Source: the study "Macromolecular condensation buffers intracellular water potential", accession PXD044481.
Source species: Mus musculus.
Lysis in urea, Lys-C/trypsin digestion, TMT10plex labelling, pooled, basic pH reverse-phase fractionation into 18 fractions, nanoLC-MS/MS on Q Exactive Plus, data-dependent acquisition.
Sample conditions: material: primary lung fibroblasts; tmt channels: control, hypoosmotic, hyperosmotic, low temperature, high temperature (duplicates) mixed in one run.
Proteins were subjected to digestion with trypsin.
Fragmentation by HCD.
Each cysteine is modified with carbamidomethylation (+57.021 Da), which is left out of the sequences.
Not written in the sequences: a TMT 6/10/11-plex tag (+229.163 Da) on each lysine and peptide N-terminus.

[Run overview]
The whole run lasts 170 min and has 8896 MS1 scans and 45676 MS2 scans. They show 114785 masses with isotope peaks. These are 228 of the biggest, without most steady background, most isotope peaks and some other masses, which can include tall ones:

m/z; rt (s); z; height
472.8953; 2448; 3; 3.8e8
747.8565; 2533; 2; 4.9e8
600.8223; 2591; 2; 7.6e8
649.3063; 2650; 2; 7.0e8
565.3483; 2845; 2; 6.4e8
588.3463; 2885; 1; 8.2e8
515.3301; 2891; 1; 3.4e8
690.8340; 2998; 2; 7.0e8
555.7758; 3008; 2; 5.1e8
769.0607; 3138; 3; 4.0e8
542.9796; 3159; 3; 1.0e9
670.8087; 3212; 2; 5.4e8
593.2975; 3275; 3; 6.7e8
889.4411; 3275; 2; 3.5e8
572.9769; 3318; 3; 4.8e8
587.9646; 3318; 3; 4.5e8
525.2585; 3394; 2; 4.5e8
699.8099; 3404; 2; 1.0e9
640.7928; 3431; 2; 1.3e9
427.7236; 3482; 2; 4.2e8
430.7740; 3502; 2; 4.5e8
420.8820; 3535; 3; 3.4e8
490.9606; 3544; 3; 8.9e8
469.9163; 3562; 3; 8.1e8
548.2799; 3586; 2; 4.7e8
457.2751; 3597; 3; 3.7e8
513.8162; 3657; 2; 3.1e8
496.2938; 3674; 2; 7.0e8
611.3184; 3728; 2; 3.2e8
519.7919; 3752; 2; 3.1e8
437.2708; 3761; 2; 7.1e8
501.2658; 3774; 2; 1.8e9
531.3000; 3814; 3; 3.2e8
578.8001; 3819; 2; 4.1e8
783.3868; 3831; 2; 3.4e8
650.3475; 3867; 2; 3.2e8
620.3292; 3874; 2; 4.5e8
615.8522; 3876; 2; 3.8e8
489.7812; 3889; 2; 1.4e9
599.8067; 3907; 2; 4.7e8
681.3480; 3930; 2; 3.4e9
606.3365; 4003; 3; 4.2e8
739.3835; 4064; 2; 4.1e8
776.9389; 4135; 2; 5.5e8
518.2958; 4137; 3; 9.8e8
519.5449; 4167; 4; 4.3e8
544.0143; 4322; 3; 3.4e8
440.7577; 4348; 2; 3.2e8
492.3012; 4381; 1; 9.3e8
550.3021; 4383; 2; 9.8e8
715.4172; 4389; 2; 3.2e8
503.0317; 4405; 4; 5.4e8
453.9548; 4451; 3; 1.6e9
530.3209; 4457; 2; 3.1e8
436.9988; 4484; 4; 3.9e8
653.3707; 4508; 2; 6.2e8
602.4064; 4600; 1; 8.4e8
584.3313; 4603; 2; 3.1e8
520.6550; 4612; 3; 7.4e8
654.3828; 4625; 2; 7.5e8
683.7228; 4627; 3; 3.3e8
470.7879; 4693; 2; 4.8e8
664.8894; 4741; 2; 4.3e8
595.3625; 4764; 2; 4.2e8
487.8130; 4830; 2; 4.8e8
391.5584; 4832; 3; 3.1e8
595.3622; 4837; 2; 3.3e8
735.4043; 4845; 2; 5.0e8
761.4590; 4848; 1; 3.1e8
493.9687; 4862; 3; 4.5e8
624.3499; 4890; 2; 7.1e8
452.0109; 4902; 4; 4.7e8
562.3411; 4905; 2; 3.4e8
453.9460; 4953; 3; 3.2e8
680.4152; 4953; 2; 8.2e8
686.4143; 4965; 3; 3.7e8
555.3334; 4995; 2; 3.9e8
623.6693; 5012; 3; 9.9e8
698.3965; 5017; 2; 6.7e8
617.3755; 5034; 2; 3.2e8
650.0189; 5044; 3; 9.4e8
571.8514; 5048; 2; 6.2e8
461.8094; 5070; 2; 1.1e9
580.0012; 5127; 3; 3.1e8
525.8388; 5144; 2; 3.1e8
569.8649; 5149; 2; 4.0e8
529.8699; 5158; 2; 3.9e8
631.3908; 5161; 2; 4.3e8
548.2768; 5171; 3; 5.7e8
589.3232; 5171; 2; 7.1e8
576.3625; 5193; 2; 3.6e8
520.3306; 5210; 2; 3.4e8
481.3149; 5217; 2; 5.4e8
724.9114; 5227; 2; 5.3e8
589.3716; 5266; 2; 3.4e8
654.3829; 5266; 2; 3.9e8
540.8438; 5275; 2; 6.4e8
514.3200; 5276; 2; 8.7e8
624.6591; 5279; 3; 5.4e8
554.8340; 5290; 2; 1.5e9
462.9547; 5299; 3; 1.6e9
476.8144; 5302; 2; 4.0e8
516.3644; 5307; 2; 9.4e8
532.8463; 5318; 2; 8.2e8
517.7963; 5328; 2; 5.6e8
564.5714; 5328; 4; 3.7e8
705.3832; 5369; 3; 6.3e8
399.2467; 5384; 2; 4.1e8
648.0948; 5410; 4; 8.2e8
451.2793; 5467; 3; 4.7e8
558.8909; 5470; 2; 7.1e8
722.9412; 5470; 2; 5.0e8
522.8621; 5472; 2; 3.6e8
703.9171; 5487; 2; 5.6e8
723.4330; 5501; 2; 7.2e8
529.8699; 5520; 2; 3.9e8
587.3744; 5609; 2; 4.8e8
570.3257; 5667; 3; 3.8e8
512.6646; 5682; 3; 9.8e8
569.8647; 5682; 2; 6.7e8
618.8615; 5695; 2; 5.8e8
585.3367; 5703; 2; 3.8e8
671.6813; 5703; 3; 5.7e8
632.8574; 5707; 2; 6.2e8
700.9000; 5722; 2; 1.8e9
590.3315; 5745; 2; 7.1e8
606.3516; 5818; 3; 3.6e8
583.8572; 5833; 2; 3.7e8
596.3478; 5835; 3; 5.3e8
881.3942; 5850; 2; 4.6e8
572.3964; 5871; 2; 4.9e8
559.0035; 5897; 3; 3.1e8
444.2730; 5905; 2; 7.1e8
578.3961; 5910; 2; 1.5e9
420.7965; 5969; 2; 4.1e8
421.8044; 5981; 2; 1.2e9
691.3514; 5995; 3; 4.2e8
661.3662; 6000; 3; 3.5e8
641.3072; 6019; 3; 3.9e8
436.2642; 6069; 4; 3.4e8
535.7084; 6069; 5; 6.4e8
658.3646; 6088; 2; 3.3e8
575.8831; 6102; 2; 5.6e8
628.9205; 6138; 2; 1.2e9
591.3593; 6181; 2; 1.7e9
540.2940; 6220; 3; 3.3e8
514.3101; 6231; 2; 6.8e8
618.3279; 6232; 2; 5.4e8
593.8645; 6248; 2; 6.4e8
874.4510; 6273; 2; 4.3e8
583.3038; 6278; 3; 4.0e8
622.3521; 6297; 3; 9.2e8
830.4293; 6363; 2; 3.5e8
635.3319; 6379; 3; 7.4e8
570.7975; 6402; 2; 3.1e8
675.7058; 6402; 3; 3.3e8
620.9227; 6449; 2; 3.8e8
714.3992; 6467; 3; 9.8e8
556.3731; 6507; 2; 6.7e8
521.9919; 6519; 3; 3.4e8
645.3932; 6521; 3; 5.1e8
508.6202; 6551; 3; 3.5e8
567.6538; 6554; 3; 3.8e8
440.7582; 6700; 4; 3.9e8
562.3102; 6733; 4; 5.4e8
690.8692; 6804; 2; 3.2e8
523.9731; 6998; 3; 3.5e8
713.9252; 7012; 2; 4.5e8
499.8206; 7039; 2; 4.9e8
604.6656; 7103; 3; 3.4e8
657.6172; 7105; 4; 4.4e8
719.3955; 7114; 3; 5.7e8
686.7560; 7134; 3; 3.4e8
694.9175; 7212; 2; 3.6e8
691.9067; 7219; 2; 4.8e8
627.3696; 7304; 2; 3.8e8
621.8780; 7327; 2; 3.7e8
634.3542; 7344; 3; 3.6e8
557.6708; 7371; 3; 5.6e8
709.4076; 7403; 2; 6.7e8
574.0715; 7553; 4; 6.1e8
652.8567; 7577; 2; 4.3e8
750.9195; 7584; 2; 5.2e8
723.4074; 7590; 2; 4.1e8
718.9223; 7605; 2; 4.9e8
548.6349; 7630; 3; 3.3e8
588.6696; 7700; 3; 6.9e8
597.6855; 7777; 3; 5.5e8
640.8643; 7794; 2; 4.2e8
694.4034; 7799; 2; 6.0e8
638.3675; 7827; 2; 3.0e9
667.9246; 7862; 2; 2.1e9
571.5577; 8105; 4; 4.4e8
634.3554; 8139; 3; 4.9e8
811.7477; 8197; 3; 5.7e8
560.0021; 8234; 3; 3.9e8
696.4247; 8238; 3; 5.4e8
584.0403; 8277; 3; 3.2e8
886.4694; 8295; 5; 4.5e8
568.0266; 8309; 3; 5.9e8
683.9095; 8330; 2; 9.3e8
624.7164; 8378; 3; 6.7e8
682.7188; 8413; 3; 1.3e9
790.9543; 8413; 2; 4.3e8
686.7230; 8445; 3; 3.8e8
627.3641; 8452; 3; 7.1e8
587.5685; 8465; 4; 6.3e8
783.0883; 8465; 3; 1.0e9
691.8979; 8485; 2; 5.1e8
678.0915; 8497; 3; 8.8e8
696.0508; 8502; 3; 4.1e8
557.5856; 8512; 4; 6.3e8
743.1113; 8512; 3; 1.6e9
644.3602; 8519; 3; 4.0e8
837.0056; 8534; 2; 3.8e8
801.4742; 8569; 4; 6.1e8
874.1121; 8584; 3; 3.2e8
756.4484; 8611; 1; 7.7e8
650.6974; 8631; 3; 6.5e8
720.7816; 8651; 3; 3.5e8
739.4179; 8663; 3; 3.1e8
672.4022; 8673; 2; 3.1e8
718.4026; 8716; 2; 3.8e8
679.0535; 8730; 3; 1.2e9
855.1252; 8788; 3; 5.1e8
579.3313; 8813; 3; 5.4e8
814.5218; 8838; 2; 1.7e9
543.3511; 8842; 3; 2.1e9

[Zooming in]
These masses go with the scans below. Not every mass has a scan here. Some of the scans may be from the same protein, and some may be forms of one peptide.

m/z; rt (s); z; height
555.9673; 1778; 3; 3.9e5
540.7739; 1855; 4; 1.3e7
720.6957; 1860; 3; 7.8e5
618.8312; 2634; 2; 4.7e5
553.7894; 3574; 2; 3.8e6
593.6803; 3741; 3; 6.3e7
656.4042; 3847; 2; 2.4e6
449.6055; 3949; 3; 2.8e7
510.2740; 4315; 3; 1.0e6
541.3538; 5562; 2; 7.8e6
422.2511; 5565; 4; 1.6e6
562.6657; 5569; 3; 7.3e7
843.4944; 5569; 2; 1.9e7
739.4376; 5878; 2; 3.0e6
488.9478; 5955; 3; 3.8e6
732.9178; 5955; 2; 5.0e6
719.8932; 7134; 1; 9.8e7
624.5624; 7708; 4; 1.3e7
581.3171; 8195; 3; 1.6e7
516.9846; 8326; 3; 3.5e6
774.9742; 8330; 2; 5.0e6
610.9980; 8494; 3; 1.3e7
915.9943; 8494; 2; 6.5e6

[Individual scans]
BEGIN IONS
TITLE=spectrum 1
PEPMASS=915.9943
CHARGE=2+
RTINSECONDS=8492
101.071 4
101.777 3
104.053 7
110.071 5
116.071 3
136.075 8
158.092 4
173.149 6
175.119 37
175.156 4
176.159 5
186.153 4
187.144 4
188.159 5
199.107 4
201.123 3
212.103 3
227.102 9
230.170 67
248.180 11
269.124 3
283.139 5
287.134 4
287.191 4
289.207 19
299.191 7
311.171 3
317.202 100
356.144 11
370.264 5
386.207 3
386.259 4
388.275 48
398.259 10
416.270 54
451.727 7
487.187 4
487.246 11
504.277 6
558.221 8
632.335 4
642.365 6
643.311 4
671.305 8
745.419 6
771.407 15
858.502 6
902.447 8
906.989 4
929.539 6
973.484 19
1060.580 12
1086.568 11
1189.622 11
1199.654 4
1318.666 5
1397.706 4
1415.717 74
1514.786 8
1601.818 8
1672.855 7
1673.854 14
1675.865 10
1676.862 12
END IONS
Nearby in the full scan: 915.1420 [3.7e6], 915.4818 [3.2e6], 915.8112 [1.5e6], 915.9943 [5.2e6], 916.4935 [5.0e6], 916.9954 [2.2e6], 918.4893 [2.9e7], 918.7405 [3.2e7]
Peptide candidates:
1) SVPEEMALLQSLER (prob. 99%)
Labelled peaks: b1 = 317.202; y12 = 1415.717; cleaved tag = 230.170; b2 = 416.270; a2 = 388.275; y1 = 175.119; a1 = 289.207; b7 = 973.484; b5 = 771.407; y9 = 1060.580; b8 = 1086.568; y10 = 1189.622; y4-NH3 = 487.246; internal PEE = 356.144; b2-H2O = 398.259; internal PE = 227.102; y13 = 1514.786; b6 = 902.447; internal PEEMAL = 671.305; internal PEEMA = 558.221; imm(M) = 104.053; y8 = 929.539; b4 = 642.365; y4 = 504.277; y6 = 745.419; y7 = 858.502; y11 = 1318.666; internal PEEM = 487.187; y5 = 632.335; y1-NH3 = 158.092; b9 = 1199.654; internal PE-CO = 199.107; y2-NH3 = 287.134; parent-H2O²⁺ = 906.989; imm(Q) = 101.071; b11-NH3 = 1397.706; internal SL = 201.123

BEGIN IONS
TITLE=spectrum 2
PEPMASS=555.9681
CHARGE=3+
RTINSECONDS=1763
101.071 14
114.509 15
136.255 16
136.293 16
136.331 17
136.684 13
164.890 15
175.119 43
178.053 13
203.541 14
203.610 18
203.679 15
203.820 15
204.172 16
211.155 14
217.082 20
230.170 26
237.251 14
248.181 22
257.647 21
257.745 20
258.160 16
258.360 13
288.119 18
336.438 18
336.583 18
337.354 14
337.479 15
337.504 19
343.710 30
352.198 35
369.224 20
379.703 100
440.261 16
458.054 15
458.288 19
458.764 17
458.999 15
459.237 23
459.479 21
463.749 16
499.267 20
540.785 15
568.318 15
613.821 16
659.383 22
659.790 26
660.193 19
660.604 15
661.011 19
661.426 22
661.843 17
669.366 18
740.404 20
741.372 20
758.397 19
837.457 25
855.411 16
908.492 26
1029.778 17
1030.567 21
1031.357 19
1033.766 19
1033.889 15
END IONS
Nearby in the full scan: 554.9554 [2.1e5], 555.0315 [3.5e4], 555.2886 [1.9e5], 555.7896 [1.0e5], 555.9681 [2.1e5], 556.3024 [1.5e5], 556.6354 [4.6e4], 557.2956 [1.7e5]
Peptide candidates:
1) REQDAPATQAPPR (prob. 99%)
Labelled peaks: b4²⁺ = 379.703; y1 = 175.119; y3-NH3 = 352.198; y9 = 908.492; cleaved tag = 230.170; y8 = 837.457; b7²⁺ = 499.267; b4-NH3 = 741.372; y3 = 369.224; y7 = 740.404; b4 = 758.397; y6 = 669.366; b2²⁺ = 258.160; y4 = 440.261; b9²⁺ = 613.821; b6²⁺ = 463.749; y5 = 568.318; b8-H2O²⁺ = 540.785; imm(Q) = 101.071

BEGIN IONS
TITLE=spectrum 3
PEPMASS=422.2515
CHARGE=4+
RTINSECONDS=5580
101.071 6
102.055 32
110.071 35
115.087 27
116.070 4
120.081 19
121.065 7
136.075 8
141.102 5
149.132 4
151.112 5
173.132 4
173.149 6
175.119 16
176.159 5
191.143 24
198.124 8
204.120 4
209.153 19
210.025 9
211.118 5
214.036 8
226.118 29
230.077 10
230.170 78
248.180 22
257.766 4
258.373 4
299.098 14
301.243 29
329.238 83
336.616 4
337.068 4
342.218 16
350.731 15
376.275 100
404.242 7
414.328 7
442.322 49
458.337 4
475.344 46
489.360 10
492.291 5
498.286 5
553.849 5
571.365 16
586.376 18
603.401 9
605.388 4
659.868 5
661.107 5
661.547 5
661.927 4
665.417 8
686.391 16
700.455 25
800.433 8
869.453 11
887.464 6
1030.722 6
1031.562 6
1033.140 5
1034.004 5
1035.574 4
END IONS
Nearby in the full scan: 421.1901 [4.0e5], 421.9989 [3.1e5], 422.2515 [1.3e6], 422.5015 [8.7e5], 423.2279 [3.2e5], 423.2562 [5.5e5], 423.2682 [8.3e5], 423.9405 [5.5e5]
Peptide candidates:
1) VLEDNSVPQVK (prob. 99%)
Labelled peaks: y1 = 376.275; b1 = 329.238; cleaved tag = 230.170; b2 = 442.322; y2 = 475.344; imm(E) = 102.055; a1 = 301.243; internal PQ = 226.118; y4 = 700.455; y3-NH3 = 586.376; y4-NH3²⁺ = 342.218; b4 = 686.391; b3 = 571.365; y4²⁺ = 350.731; b6-H2O = 869.453; internal DN = 230.077; y3 = 603.401; b5 = 800.433; internal PQ-CO = 198.124; a2 = 414.328; imm(Q) = 101.071; b6 = 887.464; y7-NH3²⁺ = 492.291

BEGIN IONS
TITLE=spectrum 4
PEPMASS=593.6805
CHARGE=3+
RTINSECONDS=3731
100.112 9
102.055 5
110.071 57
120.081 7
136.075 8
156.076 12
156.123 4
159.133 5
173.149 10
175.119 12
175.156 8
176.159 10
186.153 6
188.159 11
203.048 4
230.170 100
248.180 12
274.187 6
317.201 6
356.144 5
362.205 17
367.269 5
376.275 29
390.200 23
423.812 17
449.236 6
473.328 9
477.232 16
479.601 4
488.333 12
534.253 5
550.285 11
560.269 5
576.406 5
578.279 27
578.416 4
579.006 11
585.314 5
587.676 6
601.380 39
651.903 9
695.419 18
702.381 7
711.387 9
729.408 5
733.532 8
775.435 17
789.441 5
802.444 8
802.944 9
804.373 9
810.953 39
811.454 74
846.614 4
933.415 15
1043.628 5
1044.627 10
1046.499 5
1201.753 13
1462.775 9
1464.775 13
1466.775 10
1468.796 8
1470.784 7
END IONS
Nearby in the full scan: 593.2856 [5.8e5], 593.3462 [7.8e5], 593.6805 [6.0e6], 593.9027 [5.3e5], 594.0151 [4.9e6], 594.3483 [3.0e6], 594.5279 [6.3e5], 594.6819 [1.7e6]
Peptide candidates:
1) CSTPEEIKK (prob. 99%)
Labelled peaks: cleaved tag = 230.170; y6²⁺ = 601.380; y1 = 376.275; b3 = 578.279; b1 = 390.200; y8²⁺ = 695.419; y3²⁺ = 423.812; a1 = 362.205; b2 = 477.232; b6 = 933.415; y6 = 1201.753; y4²⁺ = 488.333; a3 = 550.285; b5 = 804.373; y7²⁺ = 651.903; y2 = 733.532; b8²⁺ = 702.381; parent-H2O³⁺ = 587.676; a2 = 449.236; imm(E) = 102.055; b3-H2O = 560.269; b7 = 1046.499; internal PEE = 356.144; y2²⁺ = 367.269; y3 = 846.614

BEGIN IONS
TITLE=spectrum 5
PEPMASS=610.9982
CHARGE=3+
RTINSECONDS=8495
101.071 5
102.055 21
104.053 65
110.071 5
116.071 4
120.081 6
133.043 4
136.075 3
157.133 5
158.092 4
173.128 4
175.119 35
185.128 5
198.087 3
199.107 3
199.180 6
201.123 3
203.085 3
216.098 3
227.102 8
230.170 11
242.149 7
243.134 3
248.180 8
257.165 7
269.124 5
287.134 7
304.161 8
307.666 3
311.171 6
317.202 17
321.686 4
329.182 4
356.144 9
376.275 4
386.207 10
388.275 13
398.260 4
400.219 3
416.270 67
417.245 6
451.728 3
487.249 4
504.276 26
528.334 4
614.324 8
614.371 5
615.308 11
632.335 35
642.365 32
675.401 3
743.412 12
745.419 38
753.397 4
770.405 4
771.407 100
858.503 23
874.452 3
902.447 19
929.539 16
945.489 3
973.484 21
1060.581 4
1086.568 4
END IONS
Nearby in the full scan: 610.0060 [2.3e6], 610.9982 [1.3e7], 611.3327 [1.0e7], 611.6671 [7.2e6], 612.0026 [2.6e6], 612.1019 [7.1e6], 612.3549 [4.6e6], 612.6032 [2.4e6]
The same neutral mass as scan 1, in a different charge state and at about the same time. The peaks in common include scan 1's b8, y1, y4, y5, y6, y7, y8 and y9.
Peptide candidates:
1) SVPEEMALLQSLER (prob. 99%)
Labelled peaks: b5 = 771.407; b2 = 416.270; imm(M) = 104.053; y6 = 745.419; y1 = 175.119; y5 = 632.335; b4 = 642.365; y4 = 504.276; y7 = 858.503; b7 = 973.484; imm(E) = 102.055; b6 = 902.447; b1 = 317.202; y8 = 929.539; a2 = 388.275; a5 = 743.412; cleaved tag = 230.170; y5-NH3 = 615.308; internal PEE = 356.144; y5-H2O = 614.324; internal PE = 227.102; y2 = 304.161; y2-NH3 = 287.134; internal LQ = 242.149; internal LQS-H2O = 311.171; y3 = 417.245; internal AL-CO = 157.133; imm(Q) = 101.071; internal AL = 185.128; a4 = 614.371; y1-NH3 = 158.092; internal SL-CO = 173.128; internal LQS = 329.182; b2-H2O = 398.260; b8 = 1086.568; b5-H2O = 753.397; y4-NH3 = 487.249; y9 = 1060.581; a6 = 874.452; internal LE = 243.134; a7 = 945.489; internal SL = 201.123; y3-NH3 = 400.219; internal MA = 203.085; internal QS-H2O = 198.087; y5-H2O²⁺ = 307.666; internal PE-CO = 199.107; internal QS = 216.098

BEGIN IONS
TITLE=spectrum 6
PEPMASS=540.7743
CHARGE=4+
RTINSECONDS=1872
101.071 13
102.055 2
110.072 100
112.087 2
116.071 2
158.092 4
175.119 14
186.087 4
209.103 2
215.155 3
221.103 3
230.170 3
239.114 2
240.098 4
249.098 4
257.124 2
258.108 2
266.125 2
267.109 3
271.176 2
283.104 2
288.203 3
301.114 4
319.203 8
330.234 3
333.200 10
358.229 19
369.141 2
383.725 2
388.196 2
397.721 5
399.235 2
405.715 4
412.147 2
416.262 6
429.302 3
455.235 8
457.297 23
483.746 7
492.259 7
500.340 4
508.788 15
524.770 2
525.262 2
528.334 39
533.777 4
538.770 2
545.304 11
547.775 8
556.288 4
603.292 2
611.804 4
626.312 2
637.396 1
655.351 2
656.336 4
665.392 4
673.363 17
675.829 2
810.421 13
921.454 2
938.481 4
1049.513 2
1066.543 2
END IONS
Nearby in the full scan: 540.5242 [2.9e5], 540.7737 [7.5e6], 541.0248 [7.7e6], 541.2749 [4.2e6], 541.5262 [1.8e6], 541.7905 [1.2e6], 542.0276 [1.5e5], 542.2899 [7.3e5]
Peptide candidates:
1) QVAHEDGQQQHQEQLR (prob. 99%)
Labelled peaks: imm(H) = 110.072; b3 = 528.334; b2 = 457.297; b1 = 358.229; y5 = 673.363; y1 = 175.119; y6 = 810.421; imm(Q) = 101.071; y4 = 545.304; b4²⁺ = 333.200; b8²⁺ = 547.775; b6²⁺ = 455.235; b7²⁺ = 483.746; y3 = 416.262; b5²⁺ = 397.721; y5-NH3 = 656.336; internal QE-H2O = 240.098; y1-NH3 = 158.092; y6²⁺ = 405.715; b9²⁺ = 611.804; y8²⁺ = 533.777; y7 = 938.481; a3 = 500.340; b4 = 665.392; internal HE-H2O = 249.098; internal DGQ = 301.114; internal GQ = 186.087; cleaved tag = 230.170; a2 = 429.302; internal HE = 267.109; y2 = 288.203; a1 = 330.234; internal HE-CO = 239.114; imm(E) = 102.055; y8-NH3²⁺ = 525.262; internal QH = 266.125; y8 = 1066.543; y5-H2O = 655.351; y10²⁺ = 626.312; y7-NH3 = 921.454; y8-H2O²⁺ = 524.770; y2-NH3 = 271.176; b8-H2O²⁺ = 538.770; internal QQ = 257.124; b9-NH3²⁺ = 603.292; internal QE = 258.108; imm(R-NH3) = 112.087; b10²⁺ = 675.829; internal AH = 209.103; y3-NH3 = 399.235; y8-NH3 = 1049.513; a4 = 637.396

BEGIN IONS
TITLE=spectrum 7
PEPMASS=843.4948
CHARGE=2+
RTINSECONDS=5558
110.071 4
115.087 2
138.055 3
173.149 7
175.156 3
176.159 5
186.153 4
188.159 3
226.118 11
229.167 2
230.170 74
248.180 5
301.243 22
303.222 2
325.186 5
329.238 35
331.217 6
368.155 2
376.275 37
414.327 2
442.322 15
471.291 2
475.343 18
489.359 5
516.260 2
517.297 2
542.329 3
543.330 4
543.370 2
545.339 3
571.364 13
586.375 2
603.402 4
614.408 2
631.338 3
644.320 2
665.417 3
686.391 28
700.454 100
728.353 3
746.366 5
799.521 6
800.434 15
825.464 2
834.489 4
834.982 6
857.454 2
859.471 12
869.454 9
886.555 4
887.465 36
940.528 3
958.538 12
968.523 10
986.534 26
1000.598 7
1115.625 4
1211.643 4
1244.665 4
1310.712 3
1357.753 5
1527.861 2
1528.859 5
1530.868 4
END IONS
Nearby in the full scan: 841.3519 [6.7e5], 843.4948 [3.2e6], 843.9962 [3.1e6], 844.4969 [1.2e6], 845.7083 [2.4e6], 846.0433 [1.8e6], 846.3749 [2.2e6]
Same neutral mass as scan 3, in a different charge state and at about the same time. The peaks in common include that scan's b3, b4, b5, b6, y1, y2, y3 and y4.
Peptide candidates:
1) VLEDNSVPQVK (prob. 99%)
Labelled peaks: y4 = 700.454; cleaved tag = 230.170; y1 = 376.275; b6 = 887.465; b1 = 329.238; b4 = 686.391; b7 = 986.534; a1 = 301.243; y2 = 475.343; b2 = 442.322; b5 = 800.434; b3 = 571.364; a7 = 958.538; a6 = 859.471; internal PQ = 226.118; b7-H2O = 968.523; b6-H2O = 869.454; y7 = 1000.598; parent-NH3²⁺ = 834.982; y5 = 799.521; y10 = 1357.753; internal VPQ = 325.186; y3 = 603.402; b9 = 1211.643; y8 = 1115.625; y6 = 886.555; y9 = 1244.665; parent-H2O²⁺ = 834.489; b10 = 1310.712; a3 = 543.370; a2 = 414.327; y3-NH3 = 586.375

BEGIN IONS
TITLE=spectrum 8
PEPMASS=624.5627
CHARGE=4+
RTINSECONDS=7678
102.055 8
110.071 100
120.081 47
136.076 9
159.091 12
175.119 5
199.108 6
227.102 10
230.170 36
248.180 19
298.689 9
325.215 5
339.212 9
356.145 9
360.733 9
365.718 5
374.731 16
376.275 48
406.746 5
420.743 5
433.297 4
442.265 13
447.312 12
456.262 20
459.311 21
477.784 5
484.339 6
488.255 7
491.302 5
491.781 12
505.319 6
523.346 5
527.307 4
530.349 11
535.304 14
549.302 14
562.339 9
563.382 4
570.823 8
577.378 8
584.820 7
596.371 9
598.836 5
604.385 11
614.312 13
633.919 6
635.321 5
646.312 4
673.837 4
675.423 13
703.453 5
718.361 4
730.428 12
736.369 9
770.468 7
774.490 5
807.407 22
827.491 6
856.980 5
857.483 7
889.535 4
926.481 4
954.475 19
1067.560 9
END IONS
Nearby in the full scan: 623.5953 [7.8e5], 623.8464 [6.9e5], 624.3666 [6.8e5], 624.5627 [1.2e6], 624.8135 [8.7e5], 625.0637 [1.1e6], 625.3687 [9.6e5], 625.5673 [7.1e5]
Peptide candidates:
1) EEFTAFLHPEEFEHM(ox)K (prob. 99%)
Labelled peaks: imm(H) = 110.071; y1 = 376.275; imm(F) = 120.081; cleaved tag = 230.170; b5 = 807.407; y2-CH4SO = 459.311; b6 = 954.475; y8-CH4SO²⁺ = 614.312; b7 = 1067.560; internal PEE = 356.145; y3-CH4SO = 596.371; b4 = 736.369; imm(E) = 102.055; b2 = 488.255; b3 = 635.321; a6 = 926.481; y8²⁺ = 646.312; b4-H2O = 718.361

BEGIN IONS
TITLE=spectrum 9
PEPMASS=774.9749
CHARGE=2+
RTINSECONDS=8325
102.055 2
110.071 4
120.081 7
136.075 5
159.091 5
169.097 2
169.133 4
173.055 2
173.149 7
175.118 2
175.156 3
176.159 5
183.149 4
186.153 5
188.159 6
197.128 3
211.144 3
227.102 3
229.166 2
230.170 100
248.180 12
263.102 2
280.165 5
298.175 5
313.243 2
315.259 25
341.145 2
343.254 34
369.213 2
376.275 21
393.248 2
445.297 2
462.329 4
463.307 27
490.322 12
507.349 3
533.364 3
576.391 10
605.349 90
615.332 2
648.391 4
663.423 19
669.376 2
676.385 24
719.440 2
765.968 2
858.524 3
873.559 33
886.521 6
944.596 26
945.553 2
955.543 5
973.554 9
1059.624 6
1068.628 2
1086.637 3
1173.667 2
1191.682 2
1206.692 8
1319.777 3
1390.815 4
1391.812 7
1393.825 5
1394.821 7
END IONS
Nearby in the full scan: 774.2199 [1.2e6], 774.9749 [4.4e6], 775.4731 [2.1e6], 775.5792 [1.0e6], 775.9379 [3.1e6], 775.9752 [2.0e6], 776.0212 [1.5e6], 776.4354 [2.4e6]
Peptide candidates:
1) LFDAPLSISK (prob. 99%)
Labelled peaks: cleaved tag = 230.170; b3 = 605.349; b1 = 343.254; y6 = 873.559; y2 = 463.307; y7 = 944.596; a1 = 315.259; b4 = 676.385; y1 = 376.275; y4 = 663.423; b2 = 490.322; y3 = 576.391; b7 = 973.554; y9 = 1206.692; imm(F) = 120.081; b6 = 886.521; y8 = 1059.624; b7-H2O = 955.543; internal PLS = 298.175; internal PLS-H2O = 280.165; internal PL-CO = 183.149; a2 = 462.329; a4 = 648.391; b8 = 1086.637; internal PL = 211.144; a6 = 858.524; internal AP = 169.097; b8-H2O = 1068.628; parent-H2O²⁺ = 765.968; b9 = 1173.667; internal APLS = 369.213; y2-H2O = 445.297; internal FD = 263.102; a7 = 945.553

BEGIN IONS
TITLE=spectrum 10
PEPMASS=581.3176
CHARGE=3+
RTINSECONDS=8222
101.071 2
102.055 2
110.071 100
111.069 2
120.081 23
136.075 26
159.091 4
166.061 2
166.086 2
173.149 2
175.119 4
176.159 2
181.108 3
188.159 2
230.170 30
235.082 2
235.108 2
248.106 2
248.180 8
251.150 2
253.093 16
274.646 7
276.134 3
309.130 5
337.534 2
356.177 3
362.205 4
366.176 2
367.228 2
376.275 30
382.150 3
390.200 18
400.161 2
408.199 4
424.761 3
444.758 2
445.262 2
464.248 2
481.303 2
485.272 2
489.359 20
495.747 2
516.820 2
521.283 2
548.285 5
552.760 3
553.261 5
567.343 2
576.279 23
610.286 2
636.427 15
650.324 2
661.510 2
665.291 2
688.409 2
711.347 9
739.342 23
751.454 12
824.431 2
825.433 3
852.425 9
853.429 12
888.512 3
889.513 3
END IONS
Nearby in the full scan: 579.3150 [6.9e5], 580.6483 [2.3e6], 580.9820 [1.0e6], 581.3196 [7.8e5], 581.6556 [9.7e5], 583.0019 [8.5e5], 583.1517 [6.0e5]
Peptide candidates: unknown
Seems to contain ions of: CWYIHDFLK, charge 3, m/z 580.65; its peaks: y1 = 376.275; y2 = 489.359; b2 = 576.279; y3 = 636.427; b3 = 739.342; y4 = 751.454; b4 = 852.425; y5 = 888.512

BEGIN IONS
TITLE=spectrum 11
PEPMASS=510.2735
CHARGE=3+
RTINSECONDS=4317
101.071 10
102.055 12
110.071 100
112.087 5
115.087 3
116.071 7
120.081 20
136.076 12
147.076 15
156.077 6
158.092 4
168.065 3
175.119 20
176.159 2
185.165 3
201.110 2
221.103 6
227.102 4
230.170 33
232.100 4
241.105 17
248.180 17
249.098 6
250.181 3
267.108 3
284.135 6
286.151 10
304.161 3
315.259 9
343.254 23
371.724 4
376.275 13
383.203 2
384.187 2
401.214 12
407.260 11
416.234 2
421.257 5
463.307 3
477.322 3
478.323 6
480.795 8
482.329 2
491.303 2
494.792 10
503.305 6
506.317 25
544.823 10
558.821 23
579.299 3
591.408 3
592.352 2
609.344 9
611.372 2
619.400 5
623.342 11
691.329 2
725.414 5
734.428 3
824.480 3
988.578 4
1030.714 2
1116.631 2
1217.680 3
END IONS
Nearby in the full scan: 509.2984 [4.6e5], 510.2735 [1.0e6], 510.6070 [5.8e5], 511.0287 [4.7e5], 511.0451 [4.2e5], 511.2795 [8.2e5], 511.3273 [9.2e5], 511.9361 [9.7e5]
Peptide candidates:
1) LRENVFQEHQ (prob. 99%)
Labelled peaks: imm(H) = 110.071; cleaved tag = 230.170; b7²⁺ = 558.821; b1 = 343.254; imm(F) = 120.081; y1 = 147.076; imm(E) = 102.055; b8²⁺ = 623.342; imm(Q) = 101.071; b6²⁺ = 494.792; internal RE = 286.151; a1 = 315.259; y2 = 284.135; b5²⁺ = 421.257; imm(R-NH3) = 112.087; b4-NH3 = 725.414; b6 = 988.578; b4²⁺ = 371.724; b5-NH3 = 824.480; y2-NH3 = 267.108; b2²⁺ = 250.181; b7 = 1116.631; b3-NH3 = 611.372; b2-NH3 = 482.329

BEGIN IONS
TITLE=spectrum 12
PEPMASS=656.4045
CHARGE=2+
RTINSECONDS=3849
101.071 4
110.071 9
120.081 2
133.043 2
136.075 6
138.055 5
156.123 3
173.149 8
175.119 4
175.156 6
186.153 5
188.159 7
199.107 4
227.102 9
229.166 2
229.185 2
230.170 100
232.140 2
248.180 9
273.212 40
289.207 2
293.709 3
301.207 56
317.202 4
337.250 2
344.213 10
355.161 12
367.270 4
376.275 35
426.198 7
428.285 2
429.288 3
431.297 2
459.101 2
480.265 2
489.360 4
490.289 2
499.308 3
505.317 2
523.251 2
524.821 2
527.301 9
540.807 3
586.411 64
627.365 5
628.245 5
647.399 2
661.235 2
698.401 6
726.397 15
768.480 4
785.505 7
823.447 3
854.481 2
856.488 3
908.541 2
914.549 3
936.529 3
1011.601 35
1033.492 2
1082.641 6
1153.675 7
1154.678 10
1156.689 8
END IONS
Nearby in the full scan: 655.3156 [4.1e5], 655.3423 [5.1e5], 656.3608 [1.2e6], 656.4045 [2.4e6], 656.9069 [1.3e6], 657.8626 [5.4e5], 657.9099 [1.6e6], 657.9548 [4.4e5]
Peptide candidates:
1) APEQAPLK (prob. 99%)
Labelled peaks: cleaved tag = 230.170; y3 = 586.411; b1 = 301.207; a1 = 273.212; y1 = 376.275; y7 = 1011.601; b5 = 726.397; internal PEQ = 355.161; internal PE = 227.102; b3 = 527.301; internal PEQA = 426.198; y5 = 785.505; a5 = 698.401; y5-NH3 = 768.480; internal PE-CO = 199.107; y2 = 489.360; imm(Q) = 101.071; a3 = 499.308; y6 = 914.549; b6 = 823.447; b7 = 936.529; parent-H2O²⁺ = 647.399; a7 = 908.541; internal PEQAP = 523.251

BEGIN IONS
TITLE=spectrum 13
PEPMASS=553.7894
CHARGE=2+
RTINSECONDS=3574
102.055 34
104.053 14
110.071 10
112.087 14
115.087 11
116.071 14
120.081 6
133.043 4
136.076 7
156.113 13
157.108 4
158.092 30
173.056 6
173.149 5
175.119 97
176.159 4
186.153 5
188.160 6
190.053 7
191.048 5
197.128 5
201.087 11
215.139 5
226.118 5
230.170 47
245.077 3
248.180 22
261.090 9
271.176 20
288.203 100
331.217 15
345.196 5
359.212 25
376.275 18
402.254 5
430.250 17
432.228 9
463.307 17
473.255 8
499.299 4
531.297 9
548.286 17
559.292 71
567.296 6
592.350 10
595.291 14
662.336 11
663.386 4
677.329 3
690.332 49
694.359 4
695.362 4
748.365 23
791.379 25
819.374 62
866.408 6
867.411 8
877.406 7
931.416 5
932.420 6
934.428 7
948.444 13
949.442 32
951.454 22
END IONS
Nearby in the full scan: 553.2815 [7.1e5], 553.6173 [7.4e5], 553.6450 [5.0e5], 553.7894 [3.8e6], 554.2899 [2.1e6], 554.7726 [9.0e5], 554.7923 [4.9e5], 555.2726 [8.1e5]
Peptide candidates:
1) EAEMELR (prob. 99%)
Labelled peaks: y2 = 288.203; y1 = 175.119; b3 = 559.292; b5 = 819.374; b4 = 690.332; cleaved tag = 230.170; imm(E) = 102.055; y1-NH3 = 158.092; a5 = 791.379; b1 = 359.212; y6 = 748.365; y2-NH3 = 271.176; y4 = 548.286; b2 = 430.250; a1 = 331.217; imm(M) = 104.053; imm(R-NH3) = 112.087; a4 = 662.336; internal AE = 201.087; a3 = 531.297; internal EM = 261.090; a2 = 402.254; y1-H2O = 157.108; y5 = 677.329

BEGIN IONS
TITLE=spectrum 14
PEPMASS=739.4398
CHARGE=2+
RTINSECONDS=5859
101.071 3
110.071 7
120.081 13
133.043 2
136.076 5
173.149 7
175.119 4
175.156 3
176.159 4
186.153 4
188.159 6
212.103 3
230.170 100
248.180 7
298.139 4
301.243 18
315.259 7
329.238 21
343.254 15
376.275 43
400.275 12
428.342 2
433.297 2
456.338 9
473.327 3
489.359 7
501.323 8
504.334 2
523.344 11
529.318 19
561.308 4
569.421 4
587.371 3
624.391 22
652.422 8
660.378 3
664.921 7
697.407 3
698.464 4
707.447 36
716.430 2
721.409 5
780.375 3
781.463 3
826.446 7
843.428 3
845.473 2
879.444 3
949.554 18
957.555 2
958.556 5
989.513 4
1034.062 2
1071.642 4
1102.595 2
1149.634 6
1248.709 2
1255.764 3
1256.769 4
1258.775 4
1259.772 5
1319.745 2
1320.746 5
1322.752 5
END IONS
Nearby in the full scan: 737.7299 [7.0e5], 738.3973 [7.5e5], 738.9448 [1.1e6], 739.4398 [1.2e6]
Peptide candidates:
1) VAEPAEYLK (prob. 99%)
Labelled peaks: cleaved tag = 230.170; y1 = 376.275; b1 = 329.238; b3 = 529.318; a1 = 301.243; y6 = 949.554; b2 = 400.275; a3 = 501.323; y3 = 652.422; y2 = 489.359; b6 = 826.446; y8 = 1149.634; imm(Y) = 136.076; internal AEP = 298.139; b7 = 989.513; b5 = 697.407; y4 = 781.463; b8 = 1102.595

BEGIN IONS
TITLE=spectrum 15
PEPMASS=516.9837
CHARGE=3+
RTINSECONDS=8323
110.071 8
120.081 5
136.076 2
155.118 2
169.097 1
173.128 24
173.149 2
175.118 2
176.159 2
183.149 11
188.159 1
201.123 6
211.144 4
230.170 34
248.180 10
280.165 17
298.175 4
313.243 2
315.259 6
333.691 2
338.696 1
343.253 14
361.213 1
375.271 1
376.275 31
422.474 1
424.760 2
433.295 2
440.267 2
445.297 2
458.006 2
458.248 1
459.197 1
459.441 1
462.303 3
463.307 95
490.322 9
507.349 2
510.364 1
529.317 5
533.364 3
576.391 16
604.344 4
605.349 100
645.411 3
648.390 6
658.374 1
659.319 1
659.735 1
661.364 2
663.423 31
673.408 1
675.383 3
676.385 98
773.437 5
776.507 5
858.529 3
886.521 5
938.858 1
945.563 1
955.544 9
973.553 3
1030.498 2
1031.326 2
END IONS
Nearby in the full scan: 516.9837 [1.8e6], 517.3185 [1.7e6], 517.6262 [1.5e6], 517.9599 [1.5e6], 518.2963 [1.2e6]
The same neutral mass as scan 9, at another charge and at about the same time. Recurring here: that scan's b3, b4, b6, b7, y1, y2, y3 and y4.
Peptide candidates:
1) LFDAPLSISK (prob. 99%)
Labelled peaks: b3 = 605.349; b4 = 676.385; y2 = 463.307; cleaved tag = 230.170; y1 = 376.275; y4 = 663.423; internal LS-CO = 173.128; internal PLS-H2O = 280.165; y3 = 576.391; b1 = 343.253; internal PL-CO = 183.149; b7-H2O = 955.544; b2 = 490.322; internal LS = 201.123; a1 = 315.259; a4 = 648.390; b5 = 773.437; b6 = 886.521; imm(F) = 120.081; y5 = 776.507; internal PL = 211.144; internal PLS = 298.175; a6 = 858.529; b7 = 973.553; y4-H2O = 645.411; y2-H2O = 445.297; internal AP = 169.097; a7 = 945.563; b4-H2O = 658.374

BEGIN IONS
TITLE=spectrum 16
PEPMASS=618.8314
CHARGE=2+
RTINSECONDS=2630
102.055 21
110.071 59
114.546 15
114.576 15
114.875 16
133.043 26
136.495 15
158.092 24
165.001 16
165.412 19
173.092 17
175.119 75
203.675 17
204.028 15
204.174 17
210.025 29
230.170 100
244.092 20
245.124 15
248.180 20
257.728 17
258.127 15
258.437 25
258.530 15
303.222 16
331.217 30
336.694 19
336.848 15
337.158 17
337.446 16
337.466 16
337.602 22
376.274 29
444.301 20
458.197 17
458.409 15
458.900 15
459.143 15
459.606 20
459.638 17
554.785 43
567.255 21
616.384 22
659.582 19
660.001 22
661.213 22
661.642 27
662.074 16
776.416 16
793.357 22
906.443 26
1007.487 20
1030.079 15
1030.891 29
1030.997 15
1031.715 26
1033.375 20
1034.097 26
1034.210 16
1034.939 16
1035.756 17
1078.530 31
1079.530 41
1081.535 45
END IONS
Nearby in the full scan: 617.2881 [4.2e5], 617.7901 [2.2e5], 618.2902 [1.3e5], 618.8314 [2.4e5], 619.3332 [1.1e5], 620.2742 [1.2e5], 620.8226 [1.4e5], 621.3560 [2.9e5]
Peptide candidates:
1) TLATCAAGSR (prob. 98%)
Labelled peaks: cleaved tag = 230.170; y1 = 175.119; b1 = 331.217; y9 = 906.443; imm(C(cam)) = 133.043; y1-NH3 = 158.092; y8 = 793.357; b4 = 616.384; b2 = 444.301; a1 = 303.222; b5 = 776.416; y2-NH3 = 245.124

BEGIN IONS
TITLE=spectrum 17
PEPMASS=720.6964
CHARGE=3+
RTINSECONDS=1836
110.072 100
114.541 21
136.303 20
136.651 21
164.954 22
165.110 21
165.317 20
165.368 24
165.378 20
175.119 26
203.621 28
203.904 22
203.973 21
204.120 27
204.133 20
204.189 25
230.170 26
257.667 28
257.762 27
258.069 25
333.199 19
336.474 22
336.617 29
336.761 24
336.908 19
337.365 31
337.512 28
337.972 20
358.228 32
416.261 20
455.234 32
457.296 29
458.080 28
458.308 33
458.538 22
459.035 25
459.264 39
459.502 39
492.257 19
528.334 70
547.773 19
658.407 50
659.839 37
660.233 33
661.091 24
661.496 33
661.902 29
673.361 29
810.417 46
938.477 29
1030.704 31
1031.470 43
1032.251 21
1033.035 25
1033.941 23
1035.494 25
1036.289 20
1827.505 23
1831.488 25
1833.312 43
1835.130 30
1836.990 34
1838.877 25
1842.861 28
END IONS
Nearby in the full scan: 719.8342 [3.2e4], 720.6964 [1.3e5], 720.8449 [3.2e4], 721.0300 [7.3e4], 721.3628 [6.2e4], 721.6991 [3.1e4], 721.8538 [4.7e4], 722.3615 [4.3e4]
The same neutral mass as scan 6, at another charge. Recurring here: scan 6's b4²⁺, b6²⁺, b8²⁺, y1, y3, y5, y6 and y7.
Peptide candidates:
1) QVAHEDGQQQHQEQLR (prob. 99%)
Labelled peaks: imm(H) = 110.072; b3 = 528.334; y6 = 810.417; b6²⁺ = 455.234; b1 = 358.228; y5 = 673.361; y7 = 938.477; b2 = 457.296; cleaved tag = 230.170; y1 = 175.119; y3 = 416.261; b4²⁺ = 333.199; b8²⁺ = 547.773

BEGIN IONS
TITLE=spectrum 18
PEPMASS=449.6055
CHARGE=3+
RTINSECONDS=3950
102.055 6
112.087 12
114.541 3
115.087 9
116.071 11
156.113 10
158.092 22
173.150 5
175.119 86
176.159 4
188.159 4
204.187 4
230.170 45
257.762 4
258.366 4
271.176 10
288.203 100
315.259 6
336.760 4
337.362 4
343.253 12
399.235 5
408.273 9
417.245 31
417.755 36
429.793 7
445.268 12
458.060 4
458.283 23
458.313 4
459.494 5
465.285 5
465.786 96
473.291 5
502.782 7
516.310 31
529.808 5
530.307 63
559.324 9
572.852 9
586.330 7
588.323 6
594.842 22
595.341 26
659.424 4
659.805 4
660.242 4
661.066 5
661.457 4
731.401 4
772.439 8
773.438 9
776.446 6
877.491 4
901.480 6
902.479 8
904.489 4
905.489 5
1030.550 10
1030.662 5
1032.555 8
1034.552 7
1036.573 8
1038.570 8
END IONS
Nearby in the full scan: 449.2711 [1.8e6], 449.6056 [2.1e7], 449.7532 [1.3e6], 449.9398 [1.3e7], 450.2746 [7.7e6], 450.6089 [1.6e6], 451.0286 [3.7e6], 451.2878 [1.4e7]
Peptide candidates:
1) LDKDEIR (prob. 99%)
Labelled peaks: y2 = 288.203; b4²⁺ = 465.786; y1 = 175.119; b5²⁺ = 530.307; cleaved tag = 230.170; y3 = 417.245; b2 = 458.283; y1-NH3 = 158.092; y5²⁺ = 445.268; b1 = 343.253; imm(R-NH3) = 112.087; y2-NH3 = 271.176; b3²⁺ = 408.273; y6²⁺ = 502.782; a1 = 315.259; imm(E) = 102.055; internal DK = 473.291; y3-H2O = 399.235

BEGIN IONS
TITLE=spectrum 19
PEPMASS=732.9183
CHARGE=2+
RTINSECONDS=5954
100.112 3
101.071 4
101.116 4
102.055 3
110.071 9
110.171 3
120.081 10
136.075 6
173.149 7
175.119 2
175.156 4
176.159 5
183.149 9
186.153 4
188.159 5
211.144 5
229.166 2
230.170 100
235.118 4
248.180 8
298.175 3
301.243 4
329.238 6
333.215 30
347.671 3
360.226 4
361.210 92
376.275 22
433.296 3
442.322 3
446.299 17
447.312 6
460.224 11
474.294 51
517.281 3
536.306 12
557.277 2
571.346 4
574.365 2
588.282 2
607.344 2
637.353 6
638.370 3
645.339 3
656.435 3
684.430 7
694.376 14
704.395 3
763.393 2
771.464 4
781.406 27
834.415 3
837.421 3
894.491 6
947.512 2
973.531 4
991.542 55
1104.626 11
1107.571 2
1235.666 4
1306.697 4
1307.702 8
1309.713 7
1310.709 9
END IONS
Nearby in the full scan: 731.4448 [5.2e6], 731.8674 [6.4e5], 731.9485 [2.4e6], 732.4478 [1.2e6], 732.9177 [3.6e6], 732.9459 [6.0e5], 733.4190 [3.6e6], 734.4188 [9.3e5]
Peptide candidates:
1) MLPISGTCK (prob. 99%)
Labelled peaks: cleaved tag = 230.170; b1 = 361.210; y7 = 991.542; b2 = 474.294; a1 = 333.215; y5 = 781.406; y1 = 376.275; a2 = 446.299; y4 = 694.376; y2 = 536.306; y8 = 1104.626; internal LP-CO = 183.149; b4 = 684.430; y3 = 637.353; y6 = 894.491; internal LP = 211.144; b3 = 571.346; b5 = 771.464; y7-H2O = 973.531; a4 = 656.435; internal PIS = 298.175; y5-H2O = 763.393

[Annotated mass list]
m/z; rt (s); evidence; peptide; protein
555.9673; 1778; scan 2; REQDAPATQAPPR; Znf516
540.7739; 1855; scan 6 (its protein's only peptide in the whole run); QVAHEDGQQQHQEQLR; Golim4 (rests on one peptide)
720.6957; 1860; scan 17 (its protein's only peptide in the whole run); QVAHEDGQQQHQEQLR; Golim4 (rests on one peptide)
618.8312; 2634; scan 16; TLATCAAGSR; Znf516
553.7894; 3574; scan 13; EAEMELR; Znf516
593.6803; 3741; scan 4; CSTPEEIKK; Dstn
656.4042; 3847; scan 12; APEQAPLK; Dstn
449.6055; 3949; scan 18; LDKDEIR; Rcn1
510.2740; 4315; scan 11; LRENVFQEHQ; Cttn
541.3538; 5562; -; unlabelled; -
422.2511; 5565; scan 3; VLEDNSVPQVK; Pdhb
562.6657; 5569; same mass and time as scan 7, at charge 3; VLEDNSVPQVK; Pdhb
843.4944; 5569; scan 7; VLEDNSVPQVK; Pdhb
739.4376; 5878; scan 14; VAEPAEYLK; Znf516
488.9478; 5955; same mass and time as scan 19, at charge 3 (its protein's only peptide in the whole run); MLPISGTCK; Thumpd1 (rests on one peptide)
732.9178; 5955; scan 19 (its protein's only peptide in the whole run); MLPISGTCK; Thumpd1 (rests on one peptide)
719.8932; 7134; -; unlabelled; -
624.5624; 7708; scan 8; EEFTAFLHPEEFEHM(ox)K; Rcn1
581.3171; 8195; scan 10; unlabelled; -
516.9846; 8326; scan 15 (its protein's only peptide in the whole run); LFDAPLSISK; Washc1 (rests on one peptide)
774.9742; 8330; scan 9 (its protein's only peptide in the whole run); LFDAPLSISK; Washc1 (rests on one peptide)
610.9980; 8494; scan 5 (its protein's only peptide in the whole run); SVPEEMALLQSLER; Lrrc40 (rests on one peptide)
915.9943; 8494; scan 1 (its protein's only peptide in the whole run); SVPEEMALLQSLER; Lrrc40 (rests on one peptide)

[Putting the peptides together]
- Scans 2, 13, 14 and 16: 4 peptides of Zinc finger protein 516 (Znf516, Q7TSH3). These scans cover residues 6-12, 416-424, 455-467 and 1004-1013 of its 1157 residues.
- Scans 4 and 12: 2 peptides of Destrin (Dstn, Q9R0P5). These scans cover residues 23-31 and 105-112 of its 165 residues.
- Scans 8 and 18: 2 peptides of Reticulocalbin-1 (Rcn1, Q05186). These scans cover residues 183-198 and 258-264 of its 325 residues.